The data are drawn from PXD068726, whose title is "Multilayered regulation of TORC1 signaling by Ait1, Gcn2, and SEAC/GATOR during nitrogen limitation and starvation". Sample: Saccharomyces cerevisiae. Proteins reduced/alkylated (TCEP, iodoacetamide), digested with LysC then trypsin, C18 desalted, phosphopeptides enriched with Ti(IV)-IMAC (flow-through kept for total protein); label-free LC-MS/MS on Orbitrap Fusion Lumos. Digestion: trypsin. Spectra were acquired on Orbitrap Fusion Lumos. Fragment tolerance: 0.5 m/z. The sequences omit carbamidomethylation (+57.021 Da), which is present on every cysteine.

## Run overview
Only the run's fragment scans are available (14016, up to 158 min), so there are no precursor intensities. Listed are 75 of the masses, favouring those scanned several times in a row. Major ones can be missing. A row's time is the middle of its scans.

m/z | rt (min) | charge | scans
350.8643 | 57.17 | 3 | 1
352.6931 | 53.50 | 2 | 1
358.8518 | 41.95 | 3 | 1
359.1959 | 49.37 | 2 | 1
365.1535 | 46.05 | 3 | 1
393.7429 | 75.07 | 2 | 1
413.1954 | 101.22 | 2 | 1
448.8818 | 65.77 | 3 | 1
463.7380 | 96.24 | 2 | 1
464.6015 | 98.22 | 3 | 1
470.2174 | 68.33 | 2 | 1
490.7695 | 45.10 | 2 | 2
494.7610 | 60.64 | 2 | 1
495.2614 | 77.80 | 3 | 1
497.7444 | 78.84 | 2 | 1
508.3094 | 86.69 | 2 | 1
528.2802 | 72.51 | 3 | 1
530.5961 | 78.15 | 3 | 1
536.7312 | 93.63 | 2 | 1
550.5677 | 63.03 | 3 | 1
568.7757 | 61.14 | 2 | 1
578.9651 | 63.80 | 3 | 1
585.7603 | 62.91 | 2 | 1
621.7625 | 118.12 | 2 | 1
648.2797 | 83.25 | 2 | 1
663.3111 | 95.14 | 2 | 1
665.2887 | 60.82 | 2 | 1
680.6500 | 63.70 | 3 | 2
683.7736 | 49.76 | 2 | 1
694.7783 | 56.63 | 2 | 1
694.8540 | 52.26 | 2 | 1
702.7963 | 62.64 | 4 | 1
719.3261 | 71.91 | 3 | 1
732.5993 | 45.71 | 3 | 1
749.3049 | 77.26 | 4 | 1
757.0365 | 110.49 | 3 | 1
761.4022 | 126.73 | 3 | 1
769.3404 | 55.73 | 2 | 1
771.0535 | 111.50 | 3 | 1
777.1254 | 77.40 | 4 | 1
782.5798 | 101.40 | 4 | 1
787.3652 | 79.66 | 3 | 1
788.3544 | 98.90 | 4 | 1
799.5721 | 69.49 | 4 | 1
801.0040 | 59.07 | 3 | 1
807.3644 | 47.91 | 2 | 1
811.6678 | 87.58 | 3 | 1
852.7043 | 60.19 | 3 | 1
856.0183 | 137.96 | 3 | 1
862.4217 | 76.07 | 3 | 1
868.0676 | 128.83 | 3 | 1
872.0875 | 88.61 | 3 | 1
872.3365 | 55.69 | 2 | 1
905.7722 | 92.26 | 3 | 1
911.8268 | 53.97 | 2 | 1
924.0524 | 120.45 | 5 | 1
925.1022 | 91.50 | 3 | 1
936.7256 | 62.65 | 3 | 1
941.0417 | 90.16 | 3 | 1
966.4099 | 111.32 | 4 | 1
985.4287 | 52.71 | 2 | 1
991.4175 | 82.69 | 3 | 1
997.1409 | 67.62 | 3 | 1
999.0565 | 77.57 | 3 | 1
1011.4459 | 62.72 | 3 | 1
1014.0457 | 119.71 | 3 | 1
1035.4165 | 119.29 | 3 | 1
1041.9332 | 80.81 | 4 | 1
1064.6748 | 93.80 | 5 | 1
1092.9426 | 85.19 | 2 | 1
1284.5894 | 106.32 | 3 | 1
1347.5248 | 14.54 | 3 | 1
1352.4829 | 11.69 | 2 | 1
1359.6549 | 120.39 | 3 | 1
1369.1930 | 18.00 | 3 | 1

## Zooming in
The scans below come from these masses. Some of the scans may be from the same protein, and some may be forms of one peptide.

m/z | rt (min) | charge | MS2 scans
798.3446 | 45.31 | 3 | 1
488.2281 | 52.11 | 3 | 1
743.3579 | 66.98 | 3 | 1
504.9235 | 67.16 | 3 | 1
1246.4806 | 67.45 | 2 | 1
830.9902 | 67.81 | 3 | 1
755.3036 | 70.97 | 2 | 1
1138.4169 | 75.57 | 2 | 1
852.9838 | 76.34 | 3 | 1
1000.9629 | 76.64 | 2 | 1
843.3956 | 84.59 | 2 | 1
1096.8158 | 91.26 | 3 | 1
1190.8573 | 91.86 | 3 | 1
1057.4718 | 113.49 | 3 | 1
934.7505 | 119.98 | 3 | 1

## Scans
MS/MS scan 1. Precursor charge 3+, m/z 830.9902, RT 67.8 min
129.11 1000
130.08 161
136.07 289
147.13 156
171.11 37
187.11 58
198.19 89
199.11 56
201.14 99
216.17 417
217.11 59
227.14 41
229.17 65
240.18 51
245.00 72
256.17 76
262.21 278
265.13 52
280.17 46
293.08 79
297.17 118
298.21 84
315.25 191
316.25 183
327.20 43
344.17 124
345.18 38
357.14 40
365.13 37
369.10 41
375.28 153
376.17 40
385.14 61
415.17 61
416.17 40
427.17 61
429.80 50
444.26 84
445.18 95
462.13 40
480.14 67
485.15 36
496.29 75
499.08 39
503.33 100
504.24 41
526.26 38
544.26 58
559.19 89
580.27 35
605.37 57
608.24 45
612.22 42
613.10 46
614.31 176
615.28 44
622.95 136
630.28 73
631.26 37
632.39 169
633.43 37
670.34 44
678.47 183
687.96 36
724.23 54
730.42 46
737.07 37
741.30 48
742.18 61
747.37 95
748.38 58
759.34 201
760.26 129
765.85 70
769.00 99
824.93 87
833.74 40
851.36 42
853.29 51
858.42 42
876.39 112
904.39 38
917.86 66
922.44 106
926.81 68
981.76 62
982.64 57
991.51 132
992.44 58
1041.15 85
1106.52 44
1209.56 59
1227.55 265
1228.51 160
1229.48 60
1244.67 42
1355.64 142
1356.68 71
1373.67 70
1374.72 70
Assignments:
| m/z | ion |
|---|---|
| 147.13 | y1 +K |
| 262.21 | y2 +D |
| 375.28 | y3 +L |
| 503.33 | y4 +K |
| 632.39 | y5 +E |
| 747.37 | y6 +D |
| 876.39 | y7 +E |
| 991.51 | y8 +D |
| 496.29 | y8 2+ |
| 1106.52 | y9 +D |
| 216.17 | b2 +SK |
| 315.25 | b3 +V |
| 444.26 | b4 +E |
| 559.19 | b5 +D |
| 280.17 | b5 2+ |
| 630.28 | b6 +A |
| 759.34 | b7 +E |
| 922.44 | b8 +Y |
| 526.26 | b9 2+ +E |
| 129.11 | y1-H2O |
| 614.31 | y5-H2O |
| 730.42 | y6-NH3 |
| 917.86 | y15-H3PO4 2+ |
| 198.19 | b2-H2O |
| 297.17 | b3-H2O |
| 904.39 | b8-H2O |
| 136.07 | imm. Y |
| 376.17 | y3 isotope |
| 504.24 | y4 isotope |
| 615.28 | y5-H2O isotope |
| 631.26 | b6 isotope |
| 633.43 | y5 isotope |
| 748.38 | y6 isotope |
| 760.26 | b7 isotope |
| 992.44 | y8 isotope |
Best match: SKVEDAEYES[Phospho]S[Phospho]DDEDEKLDK (confidence 95%)

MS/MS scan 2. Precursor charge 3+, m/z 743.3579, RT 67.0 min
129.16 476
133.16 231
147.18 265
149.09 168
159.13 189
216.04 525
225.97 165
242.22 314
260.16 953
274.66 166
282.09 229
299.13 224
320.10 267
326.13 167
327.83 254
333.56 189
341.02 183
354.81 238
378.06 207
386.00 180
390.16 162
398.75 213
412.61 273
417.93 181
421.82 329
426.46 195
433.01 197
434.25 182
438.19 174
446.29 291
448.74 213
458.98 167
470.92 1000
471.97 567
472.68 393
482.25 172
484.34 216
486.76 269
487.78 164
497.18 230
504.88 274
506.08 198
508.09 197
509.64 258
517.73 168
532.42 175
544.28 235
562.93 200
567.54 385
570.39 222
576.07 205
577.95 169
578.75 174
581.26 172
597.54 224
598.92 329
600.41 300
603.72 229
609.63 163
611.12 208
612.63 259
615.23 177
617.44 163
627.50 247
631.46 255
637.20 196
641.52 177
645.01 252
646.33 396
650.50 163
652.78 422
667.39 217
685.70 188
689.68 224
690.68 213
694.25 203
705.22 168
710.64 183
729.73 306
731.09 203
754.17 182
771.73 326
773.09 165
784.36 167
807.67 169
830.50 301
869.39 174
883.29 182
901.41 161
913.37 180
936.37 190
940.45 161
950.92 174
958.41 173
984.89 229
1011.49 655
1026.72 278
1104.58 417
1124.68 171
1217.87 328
Assignments:
| m/z | ion |
|---|---|
| 147.18 | y1 +K |
| 260.16 | y2 +L |
| 600.41 | y5 +KPD |
| 729.73 | y6 +E |
| 1104.58 | y9 +CNT |
| 1217.87 | y10 +L |
| 609.63 | y10 2+ |
| 645.01 | y11 2+ +A |
| 482.25 | b4 |
| 869.39 | b8 |
| 940.45 | b9 +A |
| 470.92 | b9 2+ |
| 1011.49 | b10 +A |
| 1124.68 | b11 +L |
| 562.93 | b11 2+ |
| 984.89 | b18 2+ |
| 129.16 | y1-H2O |
| 149.09 | b3-H3PO4 2+ |
| 570.39 | b6-H3PO4 |
| 421.82 | b9-H3PO4 2+ |
| 830.50 | y7 or y15 2+ |
Best match: ARS[Phospho]SSVSNAALCNTEKPDLK (confidence 40%); ARSS[Phospho]SVSNAALCNTEKPDLK (confidence 30%); ARSSS[Phospho]VSNAALCNTEKPDLK (confidence 20%); ARSSSVS[Phospho]NAALCNTEKPDLK (confidence 10%)

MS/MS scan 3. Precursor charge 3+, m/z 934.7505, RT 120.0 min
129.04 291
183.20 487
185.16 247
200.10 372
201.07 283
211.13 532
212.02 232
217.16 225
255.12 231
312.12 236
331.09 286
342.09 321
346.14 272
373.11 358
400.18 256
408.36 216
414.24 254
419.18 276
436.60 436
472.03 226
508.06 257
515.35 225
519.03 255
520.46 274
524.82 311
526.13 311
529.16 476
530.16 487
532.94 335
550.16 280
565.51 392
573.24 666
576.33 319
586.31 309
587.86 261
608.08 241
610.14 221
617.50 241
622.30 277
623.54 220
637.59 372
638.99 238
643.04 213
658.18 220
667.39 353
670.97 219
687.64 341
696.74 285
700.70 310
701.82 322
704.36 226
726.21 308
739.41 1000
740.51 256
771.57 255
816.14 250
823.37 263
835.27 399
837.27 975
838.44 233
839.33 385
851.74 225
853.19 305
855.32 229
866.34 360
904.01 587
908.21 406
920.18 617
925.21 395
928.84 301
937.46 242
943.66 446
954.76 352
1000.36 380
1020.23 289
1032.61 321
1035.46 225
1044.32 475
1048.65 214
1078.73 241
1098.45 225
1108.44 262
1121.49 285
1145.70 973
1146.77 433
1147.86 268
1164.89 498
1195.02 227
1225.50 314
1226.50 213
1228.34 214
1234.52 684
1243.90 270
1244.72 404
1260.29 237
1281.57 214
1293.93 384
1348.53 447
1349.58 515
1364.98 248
Assignments:
| m/z | ion |
|---|---|
| 346.14 | y3 +GNR |
| 837.27 | y7 |
| 419.18 | y7 2+ |
| 1244.72 | y10 +LLT[Phospho] |
| 658.18 | b6 |
| 373.11 | b7 2+ +S |
| 1234.52 | b12 |
| 1348.53 | b13 +N |
| 1145.70 | b21 2+ |
| 610.14 | y5-NH3 |
| 739.41 | y7-H3PO4 |
| 129.04 | a1 |
| 928.84 | prec-H2O 3+ |
| 838.44 | y7 isotope |
Best match: RNDGNTSASDTDNIPLLT[Phospho]PINS[Phospho]GNR (confidence 95%)

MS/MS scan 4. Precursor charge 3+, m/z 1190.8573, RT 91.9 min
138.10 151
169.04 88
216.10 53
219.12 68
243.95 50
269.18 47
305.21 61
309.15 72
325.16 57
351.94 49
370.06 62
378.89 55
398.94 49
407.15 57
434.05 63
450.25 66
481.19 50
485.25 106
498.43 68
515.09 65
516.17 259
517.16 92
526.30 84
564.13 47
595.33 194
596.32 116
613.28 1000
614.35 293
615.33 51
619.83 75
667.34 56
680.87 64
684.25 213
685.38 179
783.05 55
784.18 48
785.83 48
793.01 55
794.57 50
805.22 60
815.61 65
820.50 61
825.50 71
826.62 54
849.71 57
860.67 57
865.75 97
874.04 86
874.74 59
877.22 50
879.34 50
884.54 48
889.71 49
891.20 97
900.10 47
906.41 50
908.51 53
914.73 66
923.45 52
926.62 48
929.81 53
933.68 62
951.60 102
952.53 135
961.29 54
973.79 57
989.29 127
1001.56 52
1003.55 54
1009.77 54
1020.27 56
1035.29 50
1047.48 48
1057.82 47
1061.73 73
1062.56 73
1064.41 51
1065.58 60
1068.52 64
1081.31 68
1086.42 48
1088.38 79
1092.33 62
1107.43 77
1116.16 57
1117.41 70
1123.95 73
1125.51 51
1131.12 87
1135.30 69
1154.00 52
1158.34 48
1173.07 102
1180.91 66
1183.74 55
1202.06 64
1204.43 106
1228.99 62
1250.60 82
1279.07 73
Assignments:
| m/z | ion |
|---|---|
| 516.17 | y5 |
| 613.28 | y6 +P |
| 684.25 | y7 +A |
| 951.60 | y10 +PAV |
| 219.12 | b2 +AM[Oxidation] |
| 434.05 | b4 +NT |
| 1088.38 | b10 |
| 595.33 | y6-H2O or b16-H2O 3+ |
| 874.04 | b22 3+ or b23-H3PO4 3+ |
| 517.16 | y5 isotope |
| 614.35 | y6 isotope |
Best match: AM[Oxidation]NTPEGKNESFHDNLS[Phospho]ES[Phospho]QVQPAVAPPNTGK (confidence 20%); AM[Oxidation]NTPEGKNES[Phospho]FHDNLSES[Phospho]QVQPAVAPPNTGK (confidence 15%); AM[Oxidation]NTPEGKNES[Phospho]FHDNLS[Phospho]ESQVQPAVAPPNTGK (confidence 15%); AM[Oxidation]NT[Phospho]PEGKNESFHDNLSES[Phospho]QVQPAVAPPNTGK (confidence 15%)

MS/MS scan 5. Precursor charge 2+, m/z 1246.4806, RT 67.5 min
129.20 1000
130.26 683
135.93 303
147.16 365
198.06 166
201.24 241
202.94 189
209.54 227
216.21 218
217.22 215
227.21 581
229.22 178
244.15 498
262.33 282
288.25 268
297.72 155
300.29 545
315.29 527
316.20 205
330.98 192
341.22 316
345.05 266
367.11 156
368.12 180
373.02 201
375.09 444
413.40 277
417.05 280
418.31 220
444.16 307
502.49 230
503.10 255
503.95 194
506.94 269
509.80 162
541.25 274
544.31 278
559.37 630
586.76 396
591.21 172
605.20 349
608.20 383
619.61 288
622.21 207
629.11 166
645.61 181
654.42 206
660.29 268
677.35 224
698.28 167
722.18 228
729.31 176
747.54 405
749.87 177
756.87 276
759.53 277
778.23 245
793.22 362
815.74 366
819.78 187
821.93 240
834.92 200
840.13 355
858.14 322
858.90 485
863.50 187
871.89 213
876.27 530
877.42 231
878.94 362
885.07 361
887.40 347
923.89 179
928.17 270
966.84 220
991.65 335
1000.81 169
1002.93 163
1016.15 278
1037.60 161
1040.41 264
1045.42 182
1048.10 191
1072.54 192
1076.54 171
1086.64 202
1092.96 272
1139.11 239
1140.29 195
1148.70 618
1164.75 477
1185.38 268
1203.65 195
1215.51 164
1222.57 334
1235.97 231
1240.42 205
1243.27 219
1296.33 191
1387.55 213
Assignments:
| m/z | ion |
|---|---|
| 147.16 | y1 +K |
| 262.33 | y2 +D |
| 375.09 | y3 +L |
| 747.54 | y6 +DEK |
| 876.27 | y7 +E |
| 991.65 | y8 +D |
| 216.21 | b2 +SK |
| 315.29 | b3 +V |
| 444.16 | b4 +E |
| 559.37 | b5 +D |
| 129.20 | y1-H2O |
| 198.06 | b2-H2O |
| 541.25 | b5-H2O |
| 759.53 | b7 or b13-H3PO4 2+ |
| 877.42 | y7 isotope |
Best match: SKVEDAEY[Phospho]ESS[Phospho]DDEDEKLDK with an M+1 precursor (confidence 40%); SKVEDAEY[Phospho]ES[Phospho]SDDEDEKLDK with an M+1 precursor (confidence 35%); SKVEDAEYES[Phospho]S[Phospho]DDEDEKLDK with an M+1 precursor (confidence 20%)

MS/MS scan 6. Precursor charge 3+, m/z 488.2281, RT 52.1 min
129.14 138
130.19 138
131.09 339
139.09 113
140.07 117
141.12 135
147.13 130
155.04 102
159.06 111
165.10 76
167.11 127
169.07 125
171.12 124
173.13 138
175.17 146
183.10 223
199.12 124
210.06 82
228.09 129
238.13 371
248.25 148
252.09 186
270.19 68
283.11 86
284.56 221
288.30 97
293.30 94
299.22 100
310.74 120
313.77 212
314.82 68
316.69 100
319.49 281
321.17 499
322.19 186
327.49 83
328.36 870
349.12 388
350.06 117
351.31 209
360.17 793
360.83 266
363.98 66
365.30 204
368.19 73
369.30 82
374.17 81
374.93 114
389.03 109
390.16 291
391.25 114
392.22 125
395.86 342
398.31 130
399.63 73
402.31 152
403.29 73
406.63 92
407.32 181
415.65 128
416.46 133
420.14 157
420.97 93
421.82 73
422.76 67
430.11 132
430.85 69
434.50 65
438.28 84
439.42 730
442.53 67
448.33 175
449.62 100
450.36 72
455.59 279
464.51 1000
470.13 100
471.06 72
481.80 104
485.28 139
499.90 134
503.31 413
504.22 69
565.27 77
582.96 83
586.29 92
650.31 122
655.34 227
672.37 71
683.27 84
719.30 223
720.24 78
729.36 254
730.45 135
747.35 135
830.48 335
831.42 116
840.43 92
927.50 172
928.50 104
Assignments:
| m/z | ion |
|---|---|
| 147.13 | y1 +K |
| 248.25 | y2 +T |
| 448.33 | y4 +SL |
| 672.37 | y6 +SH |
| 729.36 | y7 +G |
| 365.30 | y7 2+ |
| 830.48 | y8 +T |
| 927.50 | y9 +P |
| 464.51 | y9 2+ |
| 499.90 | y10 2+ +A |
| 368.19 | b3 +EAS[Phospho] |
| 395.86 | b8 2+ |
| 183.10 | b2-H2O |
| 270.19 | b3-H3PO4 |
| 430.85 | b9-H2O 2+ |
| 173.13 | a2 |
| 439.42 | b9 2+ or y13-H2O 3+ |
| 730.45 | y7 isotope |
| 831.42 | y8 isotope |
| 928.50 | y9 isotope |
Best match: EAS[Phospho]PAPTGSHSLTK (confidence 99%)

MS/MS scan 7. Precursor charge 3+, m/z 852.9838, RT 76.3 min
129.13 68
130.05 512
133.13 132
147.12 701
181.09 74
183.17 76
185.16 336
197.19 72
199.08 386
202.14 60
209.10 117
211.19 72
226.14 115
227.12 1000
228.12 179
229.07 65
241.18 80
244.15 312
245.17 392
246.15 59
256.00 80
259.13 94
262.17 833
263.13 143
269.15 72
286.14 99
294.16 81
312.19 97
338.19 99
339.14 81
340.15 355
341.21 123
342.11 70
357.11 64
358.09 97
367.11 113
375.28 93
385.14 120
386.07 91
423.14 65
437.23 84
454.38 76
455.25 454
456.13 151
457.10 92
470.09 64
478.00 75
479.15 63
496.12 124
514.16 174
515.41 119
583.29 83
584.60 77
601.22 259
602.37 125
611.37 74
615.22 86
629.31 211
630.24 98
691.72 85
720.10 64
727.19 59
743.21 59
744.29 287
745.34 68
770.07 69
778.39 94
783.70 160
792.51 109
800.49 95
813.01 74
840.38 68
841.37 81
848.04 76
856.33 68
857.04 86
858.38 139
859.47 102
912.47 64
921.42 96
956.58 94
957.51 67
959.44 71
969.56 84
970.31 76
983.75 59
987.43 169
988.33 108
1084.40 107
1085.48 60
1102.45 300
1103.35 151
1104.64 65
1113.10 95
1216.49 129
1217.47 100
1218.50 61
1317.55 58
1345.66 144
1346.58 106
Assignments:
| m/z | ion |
|---|---|
| 147.12 | y1 +Q |
| 262.17 | y2 +D |
| 375.28 | y3 +I |
| 286.14 | b2 +ER |
| 514.16 | b4 +NN |
| 629.31 | b5 +D |
| 744.29 | b6 +D |
| 858.38 | b7 +N |
| 987.43 | b8 +E |
| 1102.45 | b9 +D |
| 1216.49 | b10 +N |
| 1345.66 | b11 +E |
| 129.13 | y1-H2O |
| 130.05 | y1-NH3 |
| 583.29 | y5-H2O |
| 269.15 | b2-NH3 |
| 611.37 | b5-H2O |
| 840.38 | b7-H2O |
| 1084.40 | b9-H2O |
| 959.44 | a8 |
| 244.15 | y2-H2O or y4-NH3 2+ |
| 601.22 | y5 or a5 |
| 630.24 | b5 isotope |
| 745.34 | b6 isotope |
| 988.33 | b8 isotope |
| 1103.35 | b9 isotope |
| 1217.47 | b10 isotope |
| 1346.58 | b11 isotope |
Best match: ERNNDDNEDNEGS[Phospho]EEEPEIDQ (confidence 99%)

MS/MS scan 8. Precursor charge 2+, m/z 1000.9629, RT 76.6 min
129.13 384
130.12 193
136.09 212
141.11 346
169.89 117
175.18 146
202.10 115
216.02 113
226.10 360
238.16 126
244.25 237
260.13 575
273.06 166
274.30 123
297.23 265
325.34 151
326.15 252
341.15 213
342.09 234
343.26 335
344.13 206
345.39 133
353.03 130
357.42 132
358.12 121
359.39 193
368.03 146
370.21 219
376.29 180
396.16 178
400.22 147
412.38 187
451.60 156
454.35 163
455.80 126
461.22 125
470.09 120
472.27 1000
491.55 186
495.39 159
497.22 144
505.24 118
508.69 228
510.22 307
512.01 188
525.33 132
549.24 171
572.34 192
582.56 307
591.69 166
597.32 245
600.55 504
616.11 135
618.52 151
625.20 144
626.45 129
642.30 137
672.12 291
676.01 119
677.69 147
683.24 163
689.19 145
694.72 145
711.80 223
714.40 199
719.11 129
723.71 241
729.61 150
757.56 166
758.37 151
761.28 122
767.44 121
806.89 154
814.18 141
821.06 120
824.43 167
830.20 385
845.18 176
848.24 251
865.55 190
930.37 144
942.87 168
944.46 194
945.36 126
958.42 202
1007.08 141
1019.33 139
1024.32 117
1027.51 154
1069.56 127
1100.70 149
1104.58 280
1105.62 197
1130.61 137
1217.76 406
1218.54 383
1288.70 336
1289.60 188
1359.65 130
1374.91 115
Assignments:
| m/z | ion |
|---|---|
| 260.13 | y2 +LK |
| 472.27 | y4 +PD |
| 600.55 | y5 +K |
| 729.61 | y6 +E |
| 944.46 | y8 +NT |
| 1104.58 | y9 +C |
| 1217.76 | y10 +L |
| 1288.70 | y11 +A |
| 1359.65 | y12 +A |
| 175.18 | b2 +SS |
| 342.09 | b3 +S[Phospho] |
| 642.30 | b6 +VSN |
| 129.13 | y1-H2O |
| 244.25 | b3-H3PO4 |
| 343.26 | b4-H3PO4 |
| 510.22 | b5-H2O |
| 625.20 | b6-NH3 |
| 767.44 | b8-NH3 |
| 830.20 | y7 or y15 2+ |
| 945.36 | y8 isotope |
| 1105.62 | y9 isotope |
| 1289.60 | y11 isotope |
Best match: SSS[Phospho]VSNAALCNTEKPDLK (confidence 55%); SSSVS[Phospho]NAALCNTEKPDLK (confidence 30%); S[Phospho]SSVSNAALCNTEKPDLK (confidence 10%)

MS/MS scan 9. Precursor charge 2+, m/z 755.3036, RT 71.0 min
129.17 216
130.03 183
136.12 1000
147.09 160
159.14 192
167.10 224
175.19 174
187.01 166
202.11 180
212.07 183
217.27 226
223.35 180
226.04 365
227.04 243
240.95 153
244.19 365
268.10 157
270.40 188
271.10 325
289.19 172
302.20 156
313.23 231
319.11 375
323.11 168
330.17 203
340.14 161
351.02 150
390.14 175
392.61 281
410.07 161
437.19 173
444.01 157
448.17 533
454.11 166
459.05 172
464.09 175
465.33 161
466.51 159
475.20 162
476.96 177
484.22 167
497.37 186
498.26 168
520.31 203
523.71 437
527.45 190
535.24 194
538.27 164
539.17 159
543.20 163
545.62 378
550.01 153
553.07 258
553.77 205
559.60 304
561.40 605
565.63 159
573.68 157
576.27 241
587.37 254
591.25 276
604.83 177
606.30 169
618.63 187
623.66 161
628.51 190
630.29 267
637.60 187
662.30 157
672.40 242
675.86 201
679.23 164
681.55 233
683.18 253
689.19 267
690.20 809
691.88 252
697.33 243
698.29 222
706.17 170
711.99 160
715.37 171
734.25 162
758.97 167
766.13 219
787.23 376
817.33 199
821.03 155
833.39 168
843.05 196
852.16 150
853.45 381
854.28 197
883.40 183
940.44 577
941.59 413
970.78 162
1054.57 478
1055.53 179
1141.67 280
Assignments:
| m/z | ion |
|---|---|
| 175.19 | y1 +R |
| 319.11 | y3 +SG |
| 448.17 | y4 +E |
| 561.40 | y5 +L |
| 690.20 | y6 +E |
| 853.45 | y7 +Y |
| 940.44 | y8 +S |
| 1054.57 | y9 +N |
| 1141.67 | y10 +S |
| 302.20 | y3-NH3 |
| 271.10 | b3-H3PO4 |
| 351.02 | b3-H2O |
| 553.07 | b5-NH3 |
| 136.12 | imm. Y |
| 854.28 | y7 isotope |
| 941.59 | y8 isotope |
| 1055.53 | y9 isotope |
Best match: S[Phospho]NSSNSYELESGR (confidence 50%); SNS[Phospho]SNSYELESGR (confidence 35%); SNSS[Phospho]NSYELESGR (confidence 15%)

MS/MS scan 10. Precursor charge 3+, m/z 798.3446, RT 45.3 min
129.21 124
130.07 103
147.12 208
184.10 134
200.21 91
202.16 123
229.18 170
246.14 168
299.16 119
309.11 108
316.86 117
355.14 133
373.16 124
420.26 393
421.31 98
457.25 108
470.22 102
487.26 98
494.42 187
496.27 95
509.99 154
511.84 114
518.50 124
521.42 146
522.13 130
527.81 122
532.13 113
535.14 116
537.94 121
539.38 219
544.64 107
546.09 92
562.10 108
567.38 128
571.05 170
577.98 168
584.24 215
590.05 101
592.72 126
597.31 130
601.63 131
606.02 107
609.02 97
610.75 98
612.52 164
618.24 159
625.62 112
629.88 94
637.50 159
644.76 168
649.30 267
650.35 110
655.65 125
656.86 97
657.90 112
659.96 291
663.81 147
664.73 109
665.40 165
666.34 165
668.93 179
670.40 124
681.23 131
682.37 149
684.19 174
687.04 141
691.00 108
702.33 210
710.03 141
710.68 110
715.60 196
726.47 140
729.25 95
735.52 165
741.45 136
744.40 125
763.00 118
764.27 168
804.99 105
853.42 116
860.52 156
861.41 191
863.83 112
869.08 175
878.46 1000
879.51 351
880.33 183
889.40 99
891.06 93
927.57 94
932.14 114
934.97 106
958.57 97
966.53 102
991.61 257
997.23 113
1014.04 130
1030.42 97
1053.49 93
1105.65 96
Assignments:
| m/z | ion |
|---|---|
| 147.12 | y1 +K |
| 246.14 | y2 +V |
| 420.26 | y4 +SS |
| 649.30 | y6 +ND |
| 764.27 | y7 +D |
| 878.46 | y8 +N |
| 991.61 | y9 +I |
| 1105.65 | y10 +N |
| 373.16 | b4 |
| 487.26 | b5 +N |
| 355.14 | b4-H2O |
| 644.76 | b13 2+ or y12-H2O 2+ |
| 421.31 | y4 isotope |
| 650.35 | y6 isotope |
| 879.51 | y8 isotope |
Best match: GSNNNNNNNGSSNNINDNDSSVK (confidence 99%)

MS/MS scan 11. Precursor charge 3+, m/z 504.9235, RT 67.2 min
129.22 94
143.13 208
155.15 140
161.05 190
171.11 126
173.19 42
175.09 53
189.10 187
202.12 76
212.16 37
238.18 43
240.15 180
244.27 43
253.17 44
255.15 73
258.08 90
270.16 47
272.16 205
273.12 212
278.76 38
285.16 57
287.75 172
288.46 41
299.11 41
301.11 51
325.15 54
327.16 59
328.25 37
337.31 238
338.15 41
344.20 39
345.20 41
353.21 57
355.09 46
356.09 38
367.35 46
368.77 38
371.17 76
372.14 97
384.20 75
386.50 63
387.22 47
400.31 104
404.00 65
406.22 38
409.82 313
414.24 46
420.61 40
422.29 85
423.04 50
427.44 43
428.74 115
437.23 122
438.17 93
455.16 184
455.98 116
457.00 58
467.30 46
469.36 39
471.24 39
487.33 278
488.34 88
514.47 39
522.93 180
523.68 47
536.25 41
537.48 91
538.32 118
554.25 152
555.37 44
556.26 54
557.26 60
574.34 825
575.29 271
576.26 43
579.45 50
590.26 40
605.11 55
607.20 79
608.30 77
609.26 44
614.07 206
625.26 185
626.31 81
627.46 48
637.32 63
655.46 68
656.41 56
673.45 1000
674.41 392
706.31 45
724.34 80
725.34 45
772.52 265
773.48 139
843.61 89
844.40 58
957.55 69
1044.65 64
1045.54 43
Assignments:
| m/z | ion |
|---|---|
| 175.09 | y1 +R |
| 272.16 | y2 +P |
| 400.31 | y3 +K |
| 487.33 | y4 +S |
| 574.34 | y5 +S |
| 287.75 | y5 2+ |
| 673.45 | y6 +V |
| 337.31 | y6 2+ |
| 772.52 | y7 +V |
| 843.61 | y8 +A |
| 422.29 | y8 2+ |
| 957.55 | y9 +N |
| 1044.65 | y10 +S |
| 522.93 | y10 2+ |
| 579.45 | y11 2+ +I |
| 189.10 | b2 +ST |
| 556.26 | b5 +S[Phospho]IS |
| 255.15 | y2-NH3 |
| 614.07 | y12-H3PO4 2+ |
| 409.82 | y12-H3PO4 3+ |
| 171.11 | b2-H2O |
| 258.08 | b3-H3PO4 |
| 161.05 | a2 |
| 488.34 | y4 isotope |
| 575.29 | y5 isotope |
| 674.41 | y6 isotope |
| 773.48 | y7 isotope |
| 1045.54 | y10 isotope |
Best match: STS[Phospho]ISNAVVSSKPR (confidence 75%); S[Phospho]TSISNAVVSSKPR (confidence 15%); ST[Phospho]SISNAVVSSKPR (confidence 5%)

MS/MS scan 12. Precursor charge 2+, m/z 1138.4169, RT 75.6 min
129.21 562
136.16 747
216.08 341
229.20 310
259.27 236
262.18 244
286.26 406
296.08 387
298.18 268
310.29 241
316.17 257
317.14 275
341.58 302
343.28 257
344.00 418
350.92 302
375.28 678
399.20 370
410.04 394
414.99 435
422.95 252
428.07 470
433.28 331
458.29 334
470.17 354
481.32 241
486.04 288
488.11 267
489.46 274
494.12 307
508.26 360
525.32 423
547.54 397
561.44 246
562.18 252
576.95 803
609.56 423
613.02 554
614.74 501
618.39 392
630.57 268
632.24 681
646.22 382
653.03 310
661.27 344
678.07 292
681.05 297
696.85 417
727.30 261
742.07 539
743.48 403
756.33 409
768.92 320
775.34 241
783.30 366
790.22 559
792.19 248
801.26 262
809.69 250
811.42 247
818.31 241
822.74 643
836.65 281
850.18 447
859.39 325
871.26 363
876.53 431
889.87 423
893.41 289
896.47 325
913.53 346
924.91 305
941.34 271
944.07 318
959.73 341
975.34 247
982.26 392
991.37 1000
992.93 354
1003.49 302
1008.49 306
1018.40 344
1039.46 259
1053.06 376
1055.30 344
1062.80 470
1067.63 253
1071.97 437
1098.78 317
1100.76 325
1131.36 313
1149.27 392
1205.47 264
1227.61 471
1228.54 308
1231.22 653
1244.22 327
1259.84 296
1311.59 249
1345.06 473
Relative to scan 1, this peptide measures about 215.13 Da lighter. Recurring here: that scan's y2, y3, y5, y7 and y8. Shifted by that mass: that scan's b4 to 229.20 (b2 here), b5 to 344.00 (b3 here), b6 to 414.99 (b4 here).
Assignments:
| m/z | ion |
|---|---|
| 262.18 | y2 +DK |
| 375.28 | y3 +L |
| 632.24 | y5 +EK |
| 876.53 | y7 +ED |
| 991.37 | y8 +D |
| 229.20 | b2 +VE |
| 344.00 | b3 +D |
| 414.99 | b4 +A |
| 818.31 | b7-H2O |
| 316.17 | a3 |
| 975.34 | a8 or y16-H3PO4 2+ |
| 136.16 | imm. Y |
Best match: VEDAEYES[Phospho]S[Phospho]DDEDEKLDK (confidence 70%); VEDAEY[Phospho]ESS[Phospho]DDEDEKLDK (confidence 15%); VEDAEY[Phospho]ES[Phospho]SDDEDEKLDK (confidence 15%)

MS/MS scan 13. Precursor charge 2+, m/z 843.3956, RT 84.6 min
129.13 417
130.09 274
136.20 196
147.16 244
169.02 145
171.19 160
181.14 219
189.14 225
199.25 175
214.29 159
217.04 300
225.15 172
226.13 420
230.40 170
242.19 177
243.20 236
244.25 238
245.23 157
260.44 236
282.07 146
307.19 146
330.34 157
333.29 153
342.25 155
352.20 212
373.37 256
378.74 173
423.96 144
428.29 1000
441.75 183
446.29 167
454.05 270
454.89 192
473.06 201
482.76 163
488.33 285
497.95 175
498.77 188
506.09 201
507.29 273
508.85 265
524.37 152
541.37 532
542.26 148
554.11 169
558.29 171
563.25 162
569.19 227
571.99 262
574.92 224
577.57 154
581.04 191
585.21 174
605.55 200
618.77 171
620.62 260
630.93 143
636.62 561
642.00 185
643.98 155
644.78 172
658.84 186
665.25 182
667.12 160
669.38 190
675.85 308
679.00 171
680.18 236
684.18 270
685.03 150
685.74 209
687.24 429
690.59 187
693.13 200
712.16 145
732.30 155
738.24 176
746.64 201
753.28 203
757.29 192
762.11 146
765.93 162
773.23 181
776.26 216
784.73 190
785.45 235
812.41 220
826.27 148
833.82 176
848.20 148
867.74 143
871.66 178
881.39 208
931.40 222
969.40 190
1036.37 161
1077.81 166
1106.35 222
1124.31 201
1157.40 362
Assignments:
| m/z | ion |
|---|---|
| 147.16 | y1 +K |
| 428.29 | y4 +PAL |
| 541.37 | y5 +L |
| 669.38 | y6 +K |
| 871.66 | y8 +DS |
| 217.04 | b2 +ES |
| 129.13 | y1-H2O |
| 242.19 | y2-H2O |
| 243.20 | y2-NH3 |
| 524.37 | y5-NH3 |
| 636.62 | y12-H3PO4 2+ |
| 667.12 | b6-H2O |
| 189.14 | a2 |
| 833.82 | prec-H2O 2+ |
| 542.26 | y5 isotope |
Best match: ESVDS[Phospho]SEDSKLPALK with an M+1 precursor (confidence 65%); ESVDSS[Phospho]EDSKLPALK with an M+1 precursor (confidence 20%)

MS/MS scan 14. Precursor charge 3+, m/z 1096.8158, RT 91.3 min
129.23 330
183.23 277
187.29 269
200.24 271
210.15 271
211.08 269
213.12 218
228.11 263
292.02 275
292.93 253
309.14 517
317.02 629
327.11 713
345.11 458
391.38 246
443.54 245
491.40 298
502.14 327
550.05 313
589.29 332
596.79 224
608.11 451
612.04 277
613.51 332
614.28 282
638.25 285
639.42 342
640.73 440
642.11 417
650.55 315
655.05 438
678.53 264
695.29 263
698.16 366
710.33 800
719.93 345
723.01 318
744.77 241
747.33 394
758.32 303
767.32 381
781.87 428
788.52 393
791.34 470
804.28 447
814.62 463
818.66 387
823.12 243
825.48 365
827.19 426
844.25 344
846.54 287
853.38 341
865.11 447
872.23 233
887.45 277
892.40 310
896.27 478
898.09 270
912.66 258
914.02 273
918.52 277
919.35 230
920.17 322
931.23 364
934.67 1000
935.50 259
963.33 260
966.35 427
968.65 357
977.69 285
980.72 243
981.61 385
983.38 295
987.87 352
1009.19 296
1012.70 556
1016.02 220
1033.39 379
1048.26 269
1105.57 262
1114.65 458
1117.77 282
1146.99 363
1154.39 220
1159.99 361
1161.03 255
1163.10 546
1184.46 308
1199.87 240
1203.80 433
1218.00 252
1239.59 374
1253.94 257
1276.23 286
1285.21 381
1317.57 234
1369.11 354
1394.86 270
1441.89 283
Assignments:
| m/z | ion |
|---|---|
| 491.40 | y5 |
| 983.38 | y18 2+ |
| 1048.26 | y19 2+ +E |
| 1105.57 | y20 2+ +D |
| 1163.10 | y21 2+ +D |
| 818.66 | y22 3+ +Q |
| 345.11 | b3 +ESQ |
| 963.33 | b8 |
| 987.87 | b17 2+ |
| 317.02 | a3 or y3 |
Best match: ESQVEDM[Oxidation]QDDEPLANEQNTS[Phospho]RGNISSGLK with an M+1 precursor (confidence 55%); ESQVEDM[Oxidation]QDDEPLANEQNT[Phospho]SRGNISSGLK with an M+1 precursor (confidence 15%); ESQVEDM[Oxidation]QDDEPLANEQNTSRGNIS[Phospho]SGLK with an M+1 precursor (confidence 15%); ESQVEDM[Oxidation]QDDEPLANEQNTSRGNISS[Phospho]GLK with an M+1 precursor (confidence 10%)

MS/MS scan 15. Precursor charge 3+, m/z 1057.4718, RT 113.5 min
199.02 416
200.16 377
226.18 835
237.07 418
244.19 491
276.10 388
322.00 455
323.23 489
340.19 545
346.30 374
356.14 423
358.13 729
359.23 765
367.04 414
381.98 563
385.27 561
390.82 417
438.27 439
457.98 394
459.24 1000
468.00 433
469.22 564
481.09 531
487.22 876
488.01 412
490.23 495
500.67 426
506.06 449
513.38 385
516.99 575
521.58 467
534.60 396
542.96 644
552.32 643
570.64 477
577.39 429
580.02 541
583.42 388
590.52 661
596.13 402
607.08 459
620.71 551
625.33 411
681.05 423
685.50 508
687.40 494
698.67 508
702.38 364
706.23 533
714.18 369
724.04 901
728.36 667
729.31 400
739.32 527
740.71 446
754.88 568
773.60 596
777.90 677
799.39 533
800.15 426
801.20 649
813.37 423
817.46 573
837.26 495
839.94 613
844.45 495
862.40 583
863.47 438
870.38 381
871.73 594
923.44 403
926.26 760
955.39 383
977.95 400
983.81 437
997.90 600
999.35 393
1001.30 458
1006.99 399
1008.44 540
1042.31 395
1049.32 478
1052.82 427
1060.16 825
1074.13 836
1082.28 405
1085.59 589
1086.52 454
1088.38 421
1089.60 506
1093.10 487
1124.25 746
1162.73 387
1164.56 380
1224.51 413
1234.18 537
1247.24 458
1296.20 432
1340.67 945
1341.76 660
Assignments:
| m/z | ion |
|---|---|
| 244.19 | y2 +PK |
| 358.13 | y3 +N |
| 487.22 | y4 +E |
| 728.36 | y6 +QL |
| 799.39 | y7 +A |
| 1340.67 | y12 |
| 844.45 | y15 2+ +EFA |
| 1085.59 | b21 2+ |
| 356.14 | a3 |
| 729.31 | y6 isotope |
| 1341.76 | y12 isotope |
Best match: S[Phospho]SEVSSQDPDSGVAGEFAPQNTTAQLENPK (confidence 30%); SSEVSSQDPDS[Phospho]GVAGEFAPQNTTAQLENPK (confidence 15%); SSEVS[Phospho]SQDPDSGVAGEFAPQNTTAQLENPK (confidence 15%); SS[Phospho]EVSSQDPDSGVAGEFAPQNTTAQLENPK (confidence 15%)

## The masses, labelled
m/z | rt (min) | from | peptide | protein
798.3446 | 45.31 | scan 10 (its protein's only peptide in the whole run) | GSNNNNNNNGSSNNINDNDSSVK | PDC2 (rests on one peptide)
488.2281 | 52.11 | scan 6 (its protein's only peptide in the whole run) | EAS[Phospho]PAPTGSHSLTK | RNR1 (rests on one peptide)
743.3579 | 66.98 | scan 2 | ARS[Phospho]SSVSNAALCNTEKPDLK (site uncertain) | GIP3
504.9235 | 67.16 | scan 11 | STS[Phospho]ISNAVVSSKPR (site uncertain) | GIP3
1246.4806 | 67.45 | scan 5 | SKVEDAEY[Phospho]ESS[Phospho]DDEDEKLDK with an M+1 precursor (site uncertain) | RRP5
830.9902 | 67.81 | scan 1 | SKVEDAEYES[Phospho]S[Phospho]DDEDEKLDK | RRP5
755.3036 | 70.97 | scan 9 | S[Phospho]NSSNSYELESGR (site uncertain) | HXT1
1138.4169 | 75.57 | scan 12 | VEDAEYES[Phospho]S[Phospho]DDEDEKLDK (site uncertain) | RRP5
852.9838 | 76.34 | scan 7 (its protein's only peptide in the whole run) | ERNNDDNEDNEGS[Phospho]EEEPEIDQ | BDP1 (rests on one peptide)
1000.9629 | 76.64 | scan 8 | SSS[Phospho]VSNAALCNTEKPDLK (site uncertain) | GIP3
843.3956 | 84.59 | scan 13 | ESVDS[Phospho]SEDSKLPALK with an M+1 precursor (site uncertain) | GIP3
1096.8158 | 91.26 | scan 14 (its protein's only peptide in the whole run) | ESQVEDM[Oxidation]QDDEPLANEQNTS[Phospho]RGNISSGLK with an M+1 precursor (site uncertain) | ENP1 (rests on one peptide)
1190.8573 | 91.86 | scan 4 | AM[Oxidation]NTPEGKNESFHDNLS[Phospho]ES[Phospho]QVQPAVAPPNTGK (only a guess) | HXT1, if the peptide is right
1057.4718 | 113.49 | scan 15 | S[Phospho]SEVSSQDPDSGVAGEFAPQNTTAQLENPK (only a guess) | HPR1, if the peptide is right
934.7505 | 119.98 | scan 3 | RNDGNTSASDTDNIPLLT[Phospho]PINS[Phospho]GNR | GIP3

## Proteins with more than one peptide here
- Scans 1, 5 and 12: 2 peptides of rRNA biogenesis protein RRP5 (RRP5, Q05022). These scans cover residues 178-197 of its 1729 residues.
- Scans 2, 3, 8, 11 and 13: 5 peptides of GLC7-interacting protein 3 (GIP3, Q03016). These scans cover residues 62-106, 141-154 and 1024-1038 of its 1276 residues.